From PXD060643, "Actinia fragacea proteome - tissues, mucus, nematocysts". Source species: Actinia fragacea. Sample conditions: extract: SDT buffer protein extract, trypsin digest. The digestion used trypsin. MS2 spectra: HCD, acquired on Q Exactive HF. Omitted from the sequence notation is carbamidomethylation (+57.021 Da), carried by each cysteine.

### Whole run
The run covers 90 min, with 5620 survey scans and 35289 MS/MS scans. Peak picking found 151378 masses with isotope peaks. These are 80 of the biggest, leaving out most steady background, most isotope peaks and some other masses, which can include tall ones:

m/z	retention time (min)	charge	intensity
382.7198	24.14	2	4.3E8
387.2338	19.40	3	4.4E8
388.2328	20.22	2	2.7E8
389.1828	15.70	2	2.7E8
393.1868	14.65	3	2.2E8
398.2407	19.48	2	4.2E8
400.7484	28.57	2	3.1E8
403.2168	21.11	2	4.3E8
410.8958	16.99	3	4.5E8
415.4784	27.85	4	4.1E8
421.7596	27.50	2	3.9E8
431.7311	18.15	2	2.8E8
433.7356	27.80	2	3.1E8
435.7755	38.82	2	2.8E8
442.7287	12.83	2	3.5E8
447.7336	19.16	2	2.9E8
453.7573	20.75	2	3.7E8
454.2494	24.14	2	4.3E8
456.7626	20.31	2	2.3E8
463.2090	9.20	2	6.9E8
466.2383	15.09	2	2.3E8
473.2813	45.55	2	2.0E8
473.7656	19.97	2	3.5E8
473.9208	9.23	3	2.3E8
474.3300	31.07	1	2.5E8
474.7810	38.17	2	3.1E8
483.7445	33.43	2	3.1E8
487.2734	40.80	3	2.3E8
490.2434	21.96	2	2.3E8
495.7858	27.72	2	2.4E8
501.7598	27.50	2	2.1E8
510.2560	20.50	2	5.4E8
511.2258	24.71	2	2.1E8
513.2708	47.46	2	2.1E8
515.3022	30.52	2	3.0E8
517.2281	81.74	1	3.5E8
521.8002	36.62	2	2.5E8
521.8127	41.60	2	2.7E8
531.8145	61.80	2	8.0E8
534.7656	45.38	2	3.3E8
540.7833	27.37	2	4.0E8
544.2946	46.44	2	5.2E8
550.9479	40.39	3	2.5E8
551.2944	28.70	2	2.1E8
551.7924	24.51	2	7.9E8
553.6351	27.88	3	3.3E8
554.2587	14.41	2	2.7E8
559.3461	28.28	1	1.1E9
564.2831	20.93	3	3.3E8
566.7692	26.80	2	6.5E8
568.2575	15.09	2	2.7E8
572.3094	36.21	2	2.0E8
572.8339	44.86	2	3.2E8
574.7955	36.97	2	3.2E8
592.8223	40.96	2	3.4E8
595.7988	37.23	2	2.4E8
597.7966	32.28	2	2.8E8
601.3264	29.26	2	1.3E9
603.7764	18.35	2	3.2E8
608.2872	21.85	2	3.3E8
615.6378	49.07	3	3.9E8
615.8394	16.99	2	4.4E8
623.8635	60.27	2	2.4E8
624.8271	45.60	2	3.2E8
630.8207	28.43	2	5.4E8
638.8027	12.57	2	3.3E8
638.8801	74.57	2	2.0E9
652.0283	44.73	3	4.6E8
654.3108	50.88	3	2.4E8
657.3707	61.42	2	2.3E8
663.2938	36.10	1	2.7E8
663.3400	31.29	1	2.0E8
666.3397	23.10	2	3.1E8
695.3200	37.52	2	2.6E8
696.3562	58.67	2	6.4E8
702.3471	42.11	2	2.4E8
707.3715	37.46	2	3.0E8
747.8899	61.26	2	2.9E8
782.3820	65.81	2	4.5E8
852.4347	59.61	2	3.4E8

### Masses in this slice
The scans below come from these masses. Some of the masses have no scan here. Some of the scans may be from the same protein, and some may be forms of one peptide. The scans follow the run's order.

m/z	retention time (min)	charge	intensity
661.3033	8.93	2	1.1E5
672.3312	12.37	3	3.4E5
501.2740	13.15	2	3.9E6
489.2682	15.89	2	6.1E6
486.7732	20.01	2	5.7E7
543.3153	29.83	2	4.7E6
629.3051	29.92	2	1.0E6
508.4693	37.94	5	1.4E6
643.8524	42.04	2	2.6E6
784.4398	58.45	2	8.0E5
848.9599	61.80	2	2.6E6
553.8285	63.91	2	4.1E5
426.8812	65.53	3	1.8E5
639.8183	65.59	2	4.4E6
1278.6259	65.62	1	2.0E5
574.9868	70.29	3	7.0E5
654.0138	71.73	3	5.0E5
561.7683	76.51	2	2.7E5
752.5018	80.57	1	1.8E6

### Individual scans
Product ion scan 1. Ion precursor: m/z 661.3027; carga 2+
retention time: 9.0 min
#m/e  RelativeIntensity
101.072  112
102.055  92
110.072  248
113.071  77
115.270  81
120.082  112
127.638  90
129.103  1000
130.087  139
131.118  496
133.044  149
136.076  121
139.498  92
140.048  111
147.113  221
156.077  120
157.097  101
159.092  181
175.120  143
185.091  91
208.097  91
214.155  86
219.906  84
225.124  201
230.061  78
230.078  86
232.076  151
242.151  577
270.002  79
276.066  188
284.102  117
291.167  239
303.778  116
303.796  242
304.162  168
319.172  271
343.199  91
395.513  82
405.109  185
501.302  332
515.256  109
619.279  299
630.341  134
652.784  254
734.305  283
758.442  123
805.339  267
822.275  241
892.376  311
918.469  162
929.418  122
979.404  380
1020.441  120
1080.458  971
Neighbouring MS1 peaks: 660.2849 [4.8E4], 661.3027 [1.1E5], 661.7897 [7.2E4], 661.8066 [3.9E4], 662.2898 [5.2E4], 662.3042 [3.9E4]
Interpretation: LQTSSADGQDGSR - firm
Fragment ions:
1080.458  y11
242.151  b2
979.404  y10
892.376  y9
619.279  y6
734.305  y7
319.172  y3
805.339  y8
652.784  precursor-NH3^2+
225.124  b2-NH3
175.120  y1
101.072  imm(Q)
343.199  b3
214.155  a2

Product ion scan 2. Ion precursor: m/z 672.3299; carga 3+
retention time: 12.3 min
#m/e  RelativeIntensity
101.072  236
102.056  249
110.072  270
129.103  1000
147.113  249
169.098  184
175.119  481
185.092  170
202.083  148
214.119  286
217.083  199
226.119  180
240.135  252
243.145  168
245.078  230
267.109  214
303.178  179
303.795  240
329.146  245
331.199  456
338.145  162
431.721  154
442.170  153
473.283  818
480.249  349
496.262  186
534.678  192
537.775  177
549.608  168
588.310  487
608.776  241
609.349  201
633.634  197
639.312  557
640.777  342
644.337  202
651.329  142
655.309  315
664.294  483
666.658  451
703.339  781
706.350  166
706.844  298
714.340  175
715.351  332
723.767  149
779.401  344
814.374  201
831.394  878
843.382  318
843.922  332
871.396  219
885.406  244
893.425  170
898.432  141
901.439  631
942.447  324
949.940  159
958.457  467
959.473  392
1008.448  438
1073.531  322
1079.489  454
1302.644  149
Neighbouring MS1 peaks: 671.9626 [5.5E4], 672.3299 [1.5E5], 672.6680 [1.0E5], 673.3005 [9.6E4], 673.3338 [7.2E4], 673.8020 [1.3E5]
Interpretation: VNDEKQEVNKQDDGIQR - firm
Fragment ions:
831.394  y7
473.283  y4
703.339  y6
901.439  y15^2+
639.312  y16^3+
588.310  y5
175.119  y1
958.457  y16^2+
666.658  precursor-NH3^3+
480.249  y8^2+
779.401  y13^2+
843.922  y14^2+
715.351  y12^2+
942.447  b8
1073.531  y9
843.382  b7
706.844  y12-NH3^2+
214.119  b2
102.056  imm(E)
329.146  b3
101.072  imm(Q)
245.078  internal DE
814.374  y7-NH3
217.083  internal DE-CO
303.178  y2
714.340  b6
243.145  internal NK
706.350  y12-H2O^2+
949.940  y16-NH3^2+
651.329  y11^2+

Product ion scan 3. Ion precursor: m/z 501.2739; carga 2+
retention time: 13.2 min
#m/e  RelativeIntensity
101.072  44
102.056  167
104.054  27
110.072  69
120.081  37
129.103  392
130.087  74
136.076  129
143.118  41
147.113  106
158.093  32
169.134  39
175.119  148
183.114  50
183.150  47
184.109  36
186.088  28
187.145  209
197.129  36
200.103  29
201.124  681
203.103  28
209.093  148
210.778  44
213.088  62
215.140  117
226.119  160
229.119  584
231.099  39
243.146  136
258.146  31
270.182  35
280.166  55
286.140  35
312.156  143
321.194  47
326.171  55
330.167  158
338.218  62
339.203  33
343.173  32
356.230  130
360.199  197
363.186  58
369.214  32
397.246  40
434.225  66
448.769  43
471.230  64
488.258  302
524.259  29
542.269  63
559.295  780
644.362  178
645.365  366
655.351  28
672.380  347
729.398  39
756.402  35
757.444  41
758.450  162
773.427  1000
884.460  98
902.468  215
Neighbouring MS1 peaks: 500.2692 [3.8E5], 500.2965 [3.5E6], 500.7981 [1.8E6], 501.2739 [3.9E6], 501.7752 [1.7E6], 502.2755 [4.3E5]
Interpretation: VETLAQGQR - firm
Fragment ions:
773.427  y7
559.295  y5
201.124  a2
229.119  b2
672.380  y6
488.258  y4
902.468  y8
187.145  internal TL-CO
360.199  y3
102.056  imm(E)
330.167  b3
175.119  y1
312.156  b3-H2O
215.140  internal TL
884.460  y8-H2O
471.230  y4-NH3
542.269  y5-NH3
213.088  internal ET-H2O
101.072  imm(Q)
231.099  internal ET
197.129  internal TL-H2O
756.402  y7-NH3
343.173  y3-NH3
158.093  y1-NH3
200.103  internal AQ
655.351  y6-NH3
186.088  internal QG
203.103  internal ET-CO

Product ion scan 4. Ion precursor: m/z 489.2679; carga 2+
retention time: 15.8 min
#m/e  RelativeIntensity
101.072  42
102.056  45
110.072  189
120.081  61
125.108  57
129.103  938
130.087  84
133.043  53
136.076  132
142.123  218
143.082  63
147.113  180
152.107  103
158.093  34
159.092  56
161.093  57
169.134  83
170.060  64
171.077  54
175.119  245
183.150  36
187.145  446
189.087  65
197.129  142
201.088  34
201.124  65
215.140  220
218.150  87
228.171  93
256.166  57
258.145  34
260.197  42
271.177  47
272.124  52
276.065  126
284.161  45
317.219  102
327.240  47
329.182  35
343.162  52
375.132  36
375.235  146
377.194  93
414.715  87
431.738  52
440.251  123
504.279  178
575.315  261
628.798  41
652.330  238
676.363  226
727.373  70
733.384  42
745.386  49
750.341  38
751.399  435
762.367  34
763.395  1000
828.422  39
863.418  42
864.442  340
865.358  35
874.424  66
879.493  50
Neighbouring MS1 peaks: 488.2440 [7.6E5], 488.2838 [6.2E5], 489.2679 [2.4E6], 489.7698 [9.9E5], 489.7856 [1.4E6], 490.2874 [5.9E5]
Interpretation: LTSTAESIR - firm
Fragment ions:
763.395  y7
187.145  a2
864.442  y8
575.315  y5
175.119  y1
676.363  y6
215.140  b2
504.279  y4
375.235  y3
197.129  b2-H2O
201.124  internal SI
189.087  internal TS
161.093  internal TS-CO
171.077  internal TS-H2O
745.386  y7-H2O
271.177  y2-NH3
102.056  imm(E)
284.161  b3-H2O
158.093  y1-NH3
201.088  internal AE

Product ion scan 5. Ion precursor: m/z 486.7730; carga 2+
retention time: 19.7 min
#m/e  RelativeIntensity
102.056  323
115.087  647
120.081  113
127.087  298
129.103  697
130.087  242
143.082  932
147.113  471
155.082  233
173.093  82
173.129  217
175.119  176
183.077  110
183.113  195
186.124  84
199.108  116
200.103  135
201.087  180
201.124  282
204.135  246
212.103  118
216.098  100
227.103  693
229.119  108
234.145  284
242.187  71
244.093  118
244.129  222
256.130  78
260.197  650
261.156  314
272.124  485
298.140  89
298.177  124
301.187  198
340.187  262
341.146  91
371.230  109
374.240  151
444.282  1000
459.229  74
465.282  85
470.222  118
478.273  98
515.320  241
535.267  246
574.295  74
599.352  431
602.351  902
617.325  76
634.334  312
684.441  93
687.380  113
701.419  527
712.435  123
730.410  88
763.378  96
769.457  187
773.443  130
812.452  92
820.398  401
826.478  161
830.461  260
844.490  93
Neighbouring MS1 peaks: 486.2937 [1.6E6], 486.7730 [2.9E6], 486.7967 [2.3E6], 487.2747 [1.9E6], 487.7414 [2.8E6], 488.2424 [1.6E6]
Interpretation: AAEVSAPLSK - firm
Fragment ions:
444.282  y4
143.082  b2
602.351  y6
129.103  y1-H2O
115.087  a2
701.419  y7
272.124  b3
147.113  y1
102.056  imm(E)
234.145  y2
830.461  y8
130.087  y1-NH3
515.320  y5
244.129  a3
298.177  internal PLS
812.452  y8-H2O
256.130  internal SAP

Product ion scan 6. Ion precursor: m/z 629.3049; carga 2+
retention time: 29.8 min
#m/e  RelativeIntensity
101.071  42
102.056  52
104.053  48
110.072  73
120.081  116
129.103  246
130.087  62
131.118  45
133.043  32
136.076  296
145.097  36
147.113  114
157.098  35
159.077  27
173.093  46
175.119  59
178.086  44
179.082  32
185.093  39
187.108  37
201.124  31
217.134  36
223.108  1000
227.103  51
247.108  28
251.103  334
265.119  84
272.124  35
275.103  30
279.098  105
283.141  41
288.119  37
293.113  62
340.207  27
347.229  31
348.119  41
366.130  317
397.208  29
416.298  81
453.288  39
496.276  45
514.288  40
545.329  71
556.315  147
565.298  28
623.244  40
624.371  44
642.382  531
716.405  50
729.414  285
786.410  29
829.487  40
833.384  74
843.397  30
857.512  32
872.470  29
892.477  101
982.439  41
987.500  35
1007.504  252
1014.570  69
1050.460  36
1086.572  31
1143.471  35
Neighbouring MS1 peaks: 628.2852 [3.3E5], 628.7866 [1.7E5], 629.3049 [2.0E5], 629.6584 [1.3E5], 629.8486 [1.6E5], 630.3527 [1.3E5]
Interpretation: SYDYSPPTTVK - firm
Fragment ions:
223.108  a2
642.382  y6
251.103  b2
366.130  b3
136.076  imm(Y)
729.414  y7
1007.504  y9
129.103  y1-H2O
147.113  y1
279.098  internal YD
892.477  y8
545.329  y5
130.087  y1-NH3
496.276  internal PPTTV
624.371  y6-H2O
348.119  b3-H2O
185.093  internal SP
157.098  internal SP-CO
347.229  y3
201.124  internal TV
397.208  internal PPTT

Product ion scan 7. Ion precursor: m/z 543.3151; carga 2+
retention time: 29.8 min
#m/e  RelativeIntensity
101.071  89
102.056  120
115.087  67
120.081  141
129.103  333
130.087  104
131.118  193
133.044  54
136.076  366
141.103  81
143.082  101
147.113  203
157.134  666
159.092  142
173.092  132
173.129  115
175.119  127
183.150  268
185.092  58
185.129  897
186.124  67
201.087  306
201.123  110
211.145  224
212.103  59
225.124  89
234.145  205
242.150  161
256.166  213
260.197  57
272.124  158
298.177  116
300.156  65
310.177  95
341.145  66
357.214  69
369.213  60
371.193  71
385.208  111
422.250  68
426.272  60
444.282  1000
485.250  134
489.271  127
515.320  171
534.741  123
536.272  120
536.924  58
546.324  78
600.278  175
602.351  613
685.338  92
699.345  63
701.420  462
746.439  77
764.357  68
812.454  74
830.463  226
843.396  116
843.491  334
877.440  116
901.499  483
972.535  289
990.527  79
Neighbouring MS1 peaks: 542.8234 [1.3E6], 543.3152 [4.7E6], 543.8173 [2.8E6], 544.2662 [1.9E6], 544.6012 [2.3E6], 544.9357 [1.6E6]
Compared with scan 5, this peptide measures about 113.08 Da heavier. The peaks in common include scan 5's y1, y2, y4, y5, y6, y7 and y8. Moved by the same mass: that scan's b2 to 256.166 (b3 here), b3 to 385.208 (b4 here).
Interpretation: IAAEVSAPLSK - firm
Fragment ions:
444.282  y4
185.129  b2
157.134  a2
602.351  y6
901.499  y9
701.420  y7
129.103  y1-H2O
201.087  internal AE
972.535  y10
183.150  internal PL-CO
830.463  y8
211.145  internal PL
256.166  b3
234.145  y2
147.113  y1
515.320  y5
272.124  internal AAE
173.092  internal AE-CO
102.056  imm(E)
298.177  internal PLS
173.129  internal LS-CO
385.208  b4
201.123  internal LS
130.087  y1-NH3
143.082  internal AA
812.454  y8-H2O
371.193  internal AAEV
357.214  a4
115.087  internal AA-CO
300.156  internal AEV
369.213  internal SAPL
426.272  y4-H2O

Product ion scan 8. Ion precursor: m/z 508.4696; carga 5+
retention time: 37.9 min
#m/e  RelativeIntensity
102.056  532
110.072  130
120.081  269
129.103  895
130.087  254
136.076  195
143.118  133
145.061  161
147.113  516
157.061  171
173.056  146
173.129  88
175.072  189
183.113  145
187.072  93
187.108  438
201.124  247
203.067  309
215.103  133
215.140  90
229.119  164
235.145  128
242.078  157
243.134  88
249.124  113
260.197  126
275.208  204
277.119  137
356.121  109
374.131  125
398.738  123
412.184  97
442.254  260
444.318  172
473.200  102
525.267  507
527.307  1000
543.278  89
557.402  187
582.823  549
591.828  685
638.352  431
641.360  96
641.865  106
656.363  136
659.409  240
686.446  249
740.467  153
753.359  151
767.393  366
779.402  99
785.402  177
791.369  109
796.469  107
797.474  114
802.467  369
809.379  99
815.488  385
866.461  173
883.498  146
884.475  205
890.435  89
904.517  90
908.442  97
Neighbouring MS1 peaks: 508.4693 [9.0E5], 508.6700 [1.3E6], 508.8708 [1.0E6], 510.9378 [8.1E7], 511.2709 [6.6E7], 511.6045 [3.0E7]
Interpretation: no peptide assigned

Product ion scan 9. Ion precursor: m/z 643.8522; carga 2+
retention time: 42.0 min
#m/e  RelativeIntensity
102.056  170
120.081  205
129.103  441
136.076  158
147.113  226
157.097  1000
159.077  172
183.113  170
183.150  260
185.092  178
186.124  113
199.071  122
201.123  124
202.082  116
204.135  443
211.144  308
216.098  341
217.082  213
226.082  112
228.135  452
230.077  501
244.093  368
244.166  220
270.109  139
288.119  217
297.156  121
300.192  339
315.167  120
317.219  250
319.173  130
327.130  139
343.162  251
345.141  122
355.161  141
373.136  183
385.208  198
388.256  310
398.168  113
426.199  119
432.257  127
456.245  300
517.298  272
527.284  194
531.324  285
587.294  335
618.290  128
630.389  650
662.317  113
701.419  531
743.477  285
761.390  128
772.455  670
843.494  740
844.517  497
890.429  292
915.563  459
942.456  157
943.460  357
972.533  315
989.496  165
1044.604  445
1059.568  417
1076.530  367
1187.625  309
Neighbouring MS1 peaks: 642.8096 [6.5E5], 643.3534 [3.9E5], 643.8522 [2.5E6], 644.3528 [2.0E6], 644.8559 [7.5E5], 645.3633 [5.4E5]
Interpretation: VGASEAAAIEAIGK - firm
Fragment ions:
157.097  b2
843.494  y9
772.455  y8
630.389  y6
701.419  y7
228.135  b3
204.135  y2
129.103  a2
1059.568  y11
216.098  internal GAS
300.192  y3-NH3
972.533  y10
388.256  y4
1187.625  y13
517.298  y5
343.162  internal EAAA
317.219  y3
147.113  y1
288.119  internal ASE
217.082  internal SE
385.208  internal AAIE
159.077  internal AS
102.056  imm(E)
270.109  internal ASE-H2O
345.141  internal GASE
199.071  internal SE-H2O
297.156  b4-H2O
315.167  b4
426.199  b5-H2O
186.124  y2-H2O

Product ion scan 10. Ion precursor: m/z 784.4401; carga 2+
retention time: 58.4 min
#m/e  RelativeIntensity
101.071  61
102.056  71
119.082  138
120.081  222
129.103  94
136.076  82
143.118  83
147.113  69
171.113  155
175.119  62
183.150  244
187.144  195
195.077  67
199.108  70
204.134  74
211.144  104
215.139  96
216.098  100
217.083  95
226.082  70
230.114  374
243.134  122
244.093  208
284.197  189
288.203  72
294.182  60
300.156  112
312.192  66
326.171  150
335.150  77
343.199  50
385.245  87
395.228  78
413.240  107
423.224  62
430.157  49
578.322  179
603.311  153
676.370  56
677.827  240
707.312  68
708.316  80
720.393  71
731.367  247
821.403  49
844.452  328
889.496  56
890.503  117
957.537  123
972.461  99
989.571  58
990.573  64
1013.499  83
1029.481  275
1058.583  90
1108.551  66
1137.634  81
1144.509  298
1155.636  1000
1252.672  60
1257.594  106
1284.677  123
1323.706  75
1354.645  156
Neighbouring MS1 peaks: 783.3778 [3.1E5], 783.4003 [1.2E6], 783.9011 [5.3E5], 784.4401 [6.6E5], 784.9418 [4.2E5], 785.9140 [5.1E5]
Interpretation: LGIEPTIIQGEELR - firm
Fragment ions:
1155.636  y10
844.452  y7
731.367  y6
284.197  b3
578.322  y10^2+
171.113  b2
603.311  y5
1284.677  y11
957.537  y8
300.156  internal GIE
413.240  b4
1058.583  y9
385.245  a4
143.118  a2
1137.634  y10-H2O
395.228  b4-H2O
288.203  y2
102.056  imm(E)
312.192  internal PTI
175.119  y1
101.071  imm(Q)
294.182  internal PTI-H2O

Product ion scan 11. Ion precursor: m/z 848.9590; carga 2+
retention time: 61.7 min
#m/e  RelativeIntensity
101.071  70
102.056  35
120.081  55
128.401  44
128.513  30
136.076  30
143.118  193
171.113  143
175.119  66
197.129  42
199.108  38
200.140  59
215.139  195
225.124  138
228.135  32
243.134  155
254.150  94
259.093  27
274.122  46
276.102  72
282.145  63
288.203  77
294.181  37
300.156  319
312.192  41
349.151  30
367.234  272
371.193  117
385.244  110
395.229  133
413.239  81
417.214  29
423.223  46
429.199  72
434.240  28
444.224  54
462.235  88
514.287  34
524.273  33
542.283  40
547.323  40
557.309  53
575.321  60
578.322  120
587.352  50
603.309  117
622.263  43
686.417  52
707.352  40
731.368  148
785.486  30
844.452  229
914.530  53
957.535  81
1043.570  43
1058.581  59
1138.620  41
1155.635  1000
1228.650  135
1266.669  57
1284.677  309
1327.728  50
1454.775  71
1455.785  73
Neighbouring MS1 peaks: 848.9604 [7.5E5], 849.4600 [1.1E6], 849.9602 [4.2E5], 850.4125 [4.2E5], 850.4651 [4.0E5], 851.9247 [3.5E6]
Against scan 10, the neutral mass is about 129.04 Da heavier. The peaks in common include scan 10's y5, y6, y7, y8, y9, y10, y10^2+ and y11. Shifted by that mass: that scan's b2 to 300.156 (b3 here), b3 to 413.239 (b4 here), b4 to 542.283 (b5 here).
Interpretation: ELGIEPTIIQGEELR - firm
Fragment ions:
1155.635  y10
300.156  b3
1284.677  y11
844.452  y7
215.139  a2
143.118  internal LG-CO
243.134  b2
731.368  y6
171.113  internal LG
225.124  b2-H2O
395.229  b4-H2O
578.322  y10^2+
603.309  y5
385.244  a4
413.239  b4
957.535  y8
288.203  y2
1455.785  y13 13C
429.199  internal GEEL
1454.775  y13
101.071  imm(Q)
175.119  y1
282.145  b3-H2O
1058.581  y9
1266.669  y11-H2O
312.192  internal PTI
542.283  b5
199.108  internal PT
294.181  internal PTI-H2O
102.056  a1
514.287  a5
524.273  b5-H2O
259.093  internal EE

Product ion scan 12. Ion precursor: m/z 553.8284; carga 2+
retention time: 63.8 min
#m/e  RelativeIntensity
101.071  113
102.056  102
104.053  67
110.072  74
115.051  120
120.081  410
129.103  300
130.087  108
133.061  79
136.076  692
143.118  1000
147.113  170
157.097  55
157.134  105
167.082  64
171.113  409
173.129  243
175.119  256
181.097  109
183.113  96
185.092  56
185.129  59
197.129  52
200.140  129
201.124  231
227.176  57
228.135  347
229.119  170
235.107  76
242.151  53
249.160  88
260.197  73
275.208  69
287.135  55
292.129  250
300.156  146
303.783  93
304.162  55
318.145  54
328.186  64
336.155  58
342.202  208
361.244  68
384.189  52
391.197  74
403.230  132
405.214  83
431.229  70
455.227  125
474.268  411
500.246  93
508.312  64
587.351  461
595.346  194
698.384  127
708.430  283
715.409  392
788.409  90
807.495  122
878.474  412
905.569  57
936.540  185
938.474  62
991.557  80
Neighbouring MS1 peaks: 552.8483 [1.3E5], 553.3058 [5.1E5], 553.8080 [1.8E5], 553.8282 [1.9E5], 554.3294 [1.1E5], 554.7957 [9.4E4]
Interpretation: GIEVLSFTIK - firm
Fragment ions:
143.118  a2
120.081  imm(F)
171.113  b2
129.103  y1-H2O
708.430  y6
342.202  internal IEV
595.346  y5
936.540  y8
147.113  y1
300.156  b3
807.495  y7
130.087  y1-NH3
102.056  imm(E)
260.197  y2
361.244  y3
508.312  y4
336.155  internal SFT
318.145  internal SFT-H2O

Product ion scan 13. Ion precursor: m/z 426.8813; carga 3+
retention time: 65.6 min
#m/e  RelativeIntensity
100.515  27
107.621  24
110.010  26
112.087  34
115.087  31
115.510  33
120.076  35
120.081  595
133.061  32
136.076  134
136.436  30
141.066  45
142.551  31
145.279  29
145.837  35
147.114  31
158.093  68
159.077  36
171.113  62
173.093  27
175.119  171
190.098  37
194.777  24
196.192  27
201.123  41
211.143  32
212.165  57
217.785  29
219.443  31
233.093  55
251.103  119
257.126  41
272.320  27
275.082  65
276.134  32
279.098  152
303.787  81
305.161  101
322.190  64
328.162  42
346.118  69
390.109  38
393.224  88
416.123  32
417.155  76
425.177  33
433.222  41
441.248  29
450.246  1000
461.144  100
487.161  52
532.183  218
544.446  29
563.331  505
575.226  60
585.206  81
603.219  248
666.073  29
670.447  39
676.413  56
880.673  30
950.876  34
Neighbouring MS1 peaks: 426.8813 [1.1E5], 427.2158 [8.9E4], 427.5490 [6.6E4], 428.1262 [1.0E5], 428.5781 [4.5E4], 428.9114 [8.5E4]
Interpretation: DCGGAAAILGAFR - firm
Fragment ions:
450.246  y4
120.081  imm(F)
563.331  y5
603.219  b7
532.183  b6
175.119  y1
305.161  y2-NH3
461.144  b5
393.224  y3
585.206  b7-H2O
346.118  internal CGGA
158.093  y1-NH3
275.082  internal CGG
322.190  y2
171.113  internal LG
575.226  a7
676.413  y6
433.222  y4-NH3
257.126  internal GGAA
390.109  b4
112.087  imm(R-NH3)
276.134  internal GAF

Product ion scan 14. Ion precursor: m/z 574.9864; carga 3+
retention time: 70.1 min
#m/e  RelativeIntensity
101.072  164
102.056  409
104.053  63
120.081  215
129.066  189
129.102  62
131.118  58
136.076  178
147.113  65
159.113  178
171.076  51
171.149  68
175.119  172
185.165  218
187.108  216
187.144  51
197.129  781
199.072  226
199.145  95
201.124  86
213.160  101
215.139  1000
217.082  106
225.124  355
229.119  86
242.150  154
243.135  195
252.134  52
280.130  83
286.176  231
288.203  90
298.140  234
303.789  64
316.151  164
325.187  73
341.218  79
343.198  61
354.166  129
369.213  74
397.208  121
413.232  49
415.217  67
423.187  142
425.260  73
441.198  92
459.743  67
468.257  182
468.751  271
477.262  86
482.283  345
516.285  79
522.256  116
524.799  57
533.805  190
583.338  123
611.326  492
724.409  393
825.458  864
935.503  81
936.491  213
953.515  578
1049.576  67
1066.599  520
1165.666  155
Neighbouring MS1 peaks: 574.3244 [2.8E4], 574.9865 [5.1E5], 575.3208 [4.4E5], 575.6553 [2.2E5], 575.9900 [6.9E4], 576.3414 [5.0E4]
Interpretation: EIESVVLQTLEGHLR - firm
Fragment ions:
215.139  a2
825.458  y7
953.515  y8
1066.599  y9
611.326  y5
102.056  a1
724.409  y6
225.124  b2-H2O
482.283  y4
468.751  y8-NH3^2+
298.140  internal ESV-H2O
286.176  internal SVV
199.072  internal ES-H2O
185.165  internal VL-CO
187.108  internal SV
936.491  y8-NH3
243.135  b2
533.805  y9^2+
468.257  y8-H2O^2+
159.113  internal SV-CO
175.119  y1
316.151  internal ESV
101.072  imm(Q)
1165.666  y10
242.150  internal LQ
354.166  b3-H2O
583.338  y10^2+
217.082  internal ES
213.160  internal VL
199.145  internal VV
441.198  b4-H2O
288.203  y2
477.262  y8^2+
935.503  y8-H2O
341.218  internal VLQ
425.260  y3
325.187  internal LQT-H2O
171.149  internal VV-CO
1049.576  y9-NH3
415.217  internal ESVV
343.198  internal LQT
524.799  y9-H2O^2+
413.232  y7^2+

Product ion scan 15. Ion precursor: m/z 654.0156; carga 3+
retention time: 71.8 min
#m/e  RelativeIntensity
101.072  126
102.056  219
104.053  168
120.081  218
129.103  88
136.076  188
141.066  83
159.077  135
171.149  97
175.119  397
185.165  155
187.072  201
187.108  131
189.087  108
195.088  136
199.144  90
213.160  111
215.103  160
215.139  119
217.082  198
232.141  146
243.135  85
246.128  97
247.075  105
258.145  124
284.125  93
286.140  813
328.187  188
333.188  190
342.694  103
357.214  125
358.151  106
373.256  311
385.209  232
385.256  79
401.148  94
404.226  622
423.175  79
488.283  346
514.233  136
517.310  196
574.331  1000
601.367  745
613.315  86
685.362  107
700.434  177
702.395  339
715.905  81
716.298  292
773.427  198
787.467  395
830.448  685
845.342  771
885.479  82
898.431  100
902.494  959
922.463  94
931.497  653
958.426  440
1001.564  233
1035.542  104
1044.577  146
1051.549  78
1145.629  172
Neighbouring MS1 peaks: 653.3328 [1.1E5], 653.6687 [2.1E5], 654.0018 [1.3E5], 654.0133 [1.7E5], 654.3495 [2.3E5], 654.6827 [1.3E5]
Interpretation: ADVVLDMATLTGAQGIATGR - good
Fragment ions:
574.331  y6
286.140  b3
830.448  y9
931.497  y10
404.226  y4
175.119  y1
702.395  y7
385.209  b4
187.072  b2
773.427  y8
517.310  y5
333.188  y3
328.187  internal VLD
1145.629  y12
104.053  imm(M)
215.103  internal DV
185.165  internal VL-CO
232.141  y2
1044.577  y11
159.077  a2
187.108  internal DV-CO
101.072  imm(Q)
357.214  a4
258.145  a3
215.139  internal TL
213.160  internal VL
685.362  y7-NH3
247.075  internal DM
342.694  y7-H2O^2+
898.431  b9-H2O
171.149  internal VV-CO
199.144  internal VV
613.315  b6
Likely co-fragmented peptide: GHYTEGAELVDSVLDVVR [z=3] - b2 195.088, b3 358.151, y3 373.256, y4 488.283, y5 601.367, y6 700.434, b7 716.298, y7 787.467, b8 845.342, y8 902.494, b9 958.426, y9 1001.564

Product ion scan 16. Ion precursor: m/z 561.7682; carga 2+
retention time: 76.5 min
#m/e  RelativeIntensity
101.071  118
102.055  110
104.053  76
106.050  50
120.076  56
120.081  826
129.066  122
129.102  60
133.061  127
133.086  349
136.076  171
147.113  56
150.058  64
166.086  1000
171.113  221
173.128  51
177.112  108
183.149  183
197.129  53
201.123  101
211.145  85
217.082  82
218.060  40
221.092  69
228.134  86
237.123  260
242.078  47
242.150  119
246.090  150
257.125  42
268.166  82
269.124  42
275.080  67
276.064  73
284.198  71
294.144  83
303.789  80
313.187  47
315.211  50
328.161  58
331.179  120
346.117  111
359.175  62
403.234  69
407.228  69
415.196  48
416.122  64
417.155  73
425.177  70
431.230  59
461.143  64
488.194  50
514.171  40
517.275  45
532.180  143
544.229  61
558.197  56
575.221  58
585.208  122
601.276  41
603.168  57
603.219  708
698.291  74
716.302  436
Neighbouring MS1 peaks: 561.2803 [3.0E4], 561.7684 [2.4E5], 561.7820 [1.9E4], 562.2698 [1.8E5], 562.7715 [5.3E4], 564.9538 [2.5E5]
Compared with scan 13, the neutral mass is about 156.10 Da lighter. Shared peaks include scan 13's b5, b6 and b7. Shifted by that mass: that scan's y2 to 166.086 (y1 here), y3 to 237.123 (y2 here), y4 to 294.144 (y3 here), y5 to 407.228 (y4 here).
Interpretation: DCGGAAAILGAF - firm
Fragment ions:
166.086  y1
120.081  imm(F)
603.219  b7
716.302  b8
237.123  y2
171.113  internal LG
532.180  b6
585.208  b7-H2O
129.066  internal GA
242.150  internal LGA
101.071  internal GA-CO
346.117  internal CGGA
294.144  y3
698.291  b8-H2O
276.064  b2
284.198  internal ILG
407.228  y4
275.080  internal CGG
461.143  b5
575.221  a7
257.125  internal GGAA
514.171  b6-H2O
218.060  internal CG

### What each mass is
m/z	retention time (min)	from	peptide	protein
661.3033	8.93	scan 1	LQTSSADGQDGSR	MAR-binding filament-like protein 1 (A0A6P8HLK6)
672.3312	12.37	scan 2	VNDEKQEVNKQDDGIQR	Myelin transcription factor 1-like protein (A0A6P8HUE4)
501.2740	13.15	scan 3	VETLAQGQR	Flotillin-2a-like (A0A6P8H8U5)
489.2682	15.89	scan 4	LTSTAESIR	Probable aminopeptidase NPEPL1 (A0A6P8IY42)
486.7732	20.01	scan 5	AAEVSAPLSK	Flotillin-2a-like (A0A6P8H8U5)
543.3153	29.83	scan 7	IAAEVSAPLSK	Flotillin-2a-like (A0A6P8H8U5)
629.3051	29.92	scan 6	SYDYSPPTTVK	Myelin transcription factor 1-like protein (A0A6P8HUE4)
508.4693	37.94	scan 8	no label	-
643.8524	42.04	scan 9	VGASEAAAIEAIGK	Flotillin-2a-like (A0A6P8H8U5)
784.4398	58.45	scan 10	LGIEPTIIQGEELR	Probable aminopeptidase NPEPL1 (A0A6P8IY42)
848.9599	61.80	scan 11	ELGIEPTIIQGEELR	Probable aminopeptidase NPEPL1 (A0A6P8IY42)
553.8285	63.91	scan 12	GIEVLSFTIK	Flotillin-2a-like (A0A6P8H8U5)
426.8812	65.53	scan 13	DCGGAAAILGAFR	Probable aminopeptidase NPEPL1 (A0A6P8IY42)
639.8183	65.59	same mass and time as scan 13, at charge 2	DCGGAAAILGAFR	Probable aminopeptidase NPEPL1 (A0A6P8IY42)
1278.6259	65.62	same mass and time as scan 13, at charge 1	DCGGAAAILGAFR	Probable aminopeptidase NPEPL1 (A0A6P8IY42)
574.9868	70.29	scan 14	EIESVVLQTLEGHLR	Flotillin-2a-like (A0A6P8H8U5)
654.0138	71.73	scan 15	ADVVLDMATLTGAQGIATGR	Probable aminopeptidase NPEPL1 (A0A6P8IY42)
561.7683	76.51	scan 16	DCGGAAAILGAF	Probable aminopeptidase NPEPL1 (A0A6P8IY42)
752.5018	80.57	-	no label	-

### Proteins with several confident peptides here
- Scans 2 and 6: 2 peptides of Myelin transcription factor 1-like protein (LOC116295369, A0A6P8HUE4, Actinia tenebrosa). These scans cover residues 42-52 and 105-121 of its 221 residues.
- Scans 3, 5, 7, 9, 12 and 14: 6 peptides of Flotillin-2a-like (LOC116288931, A0A6P8H8U5, Actinia tenebrosa). These scans cover residues 98-112, 146-155, 297-305, 322-335 and 367-377 of its 427 residues.
- Scans 4, 10, 11, 13, 15 and 16: 6 peptides of Probable aminopeptidase NPEPL1 (LOC116306163, A0A6P8IY42, Actinia tenebrosa). These scans cover residues 165-173, 201-215, 277-289 and 356-375 of its 503 residues.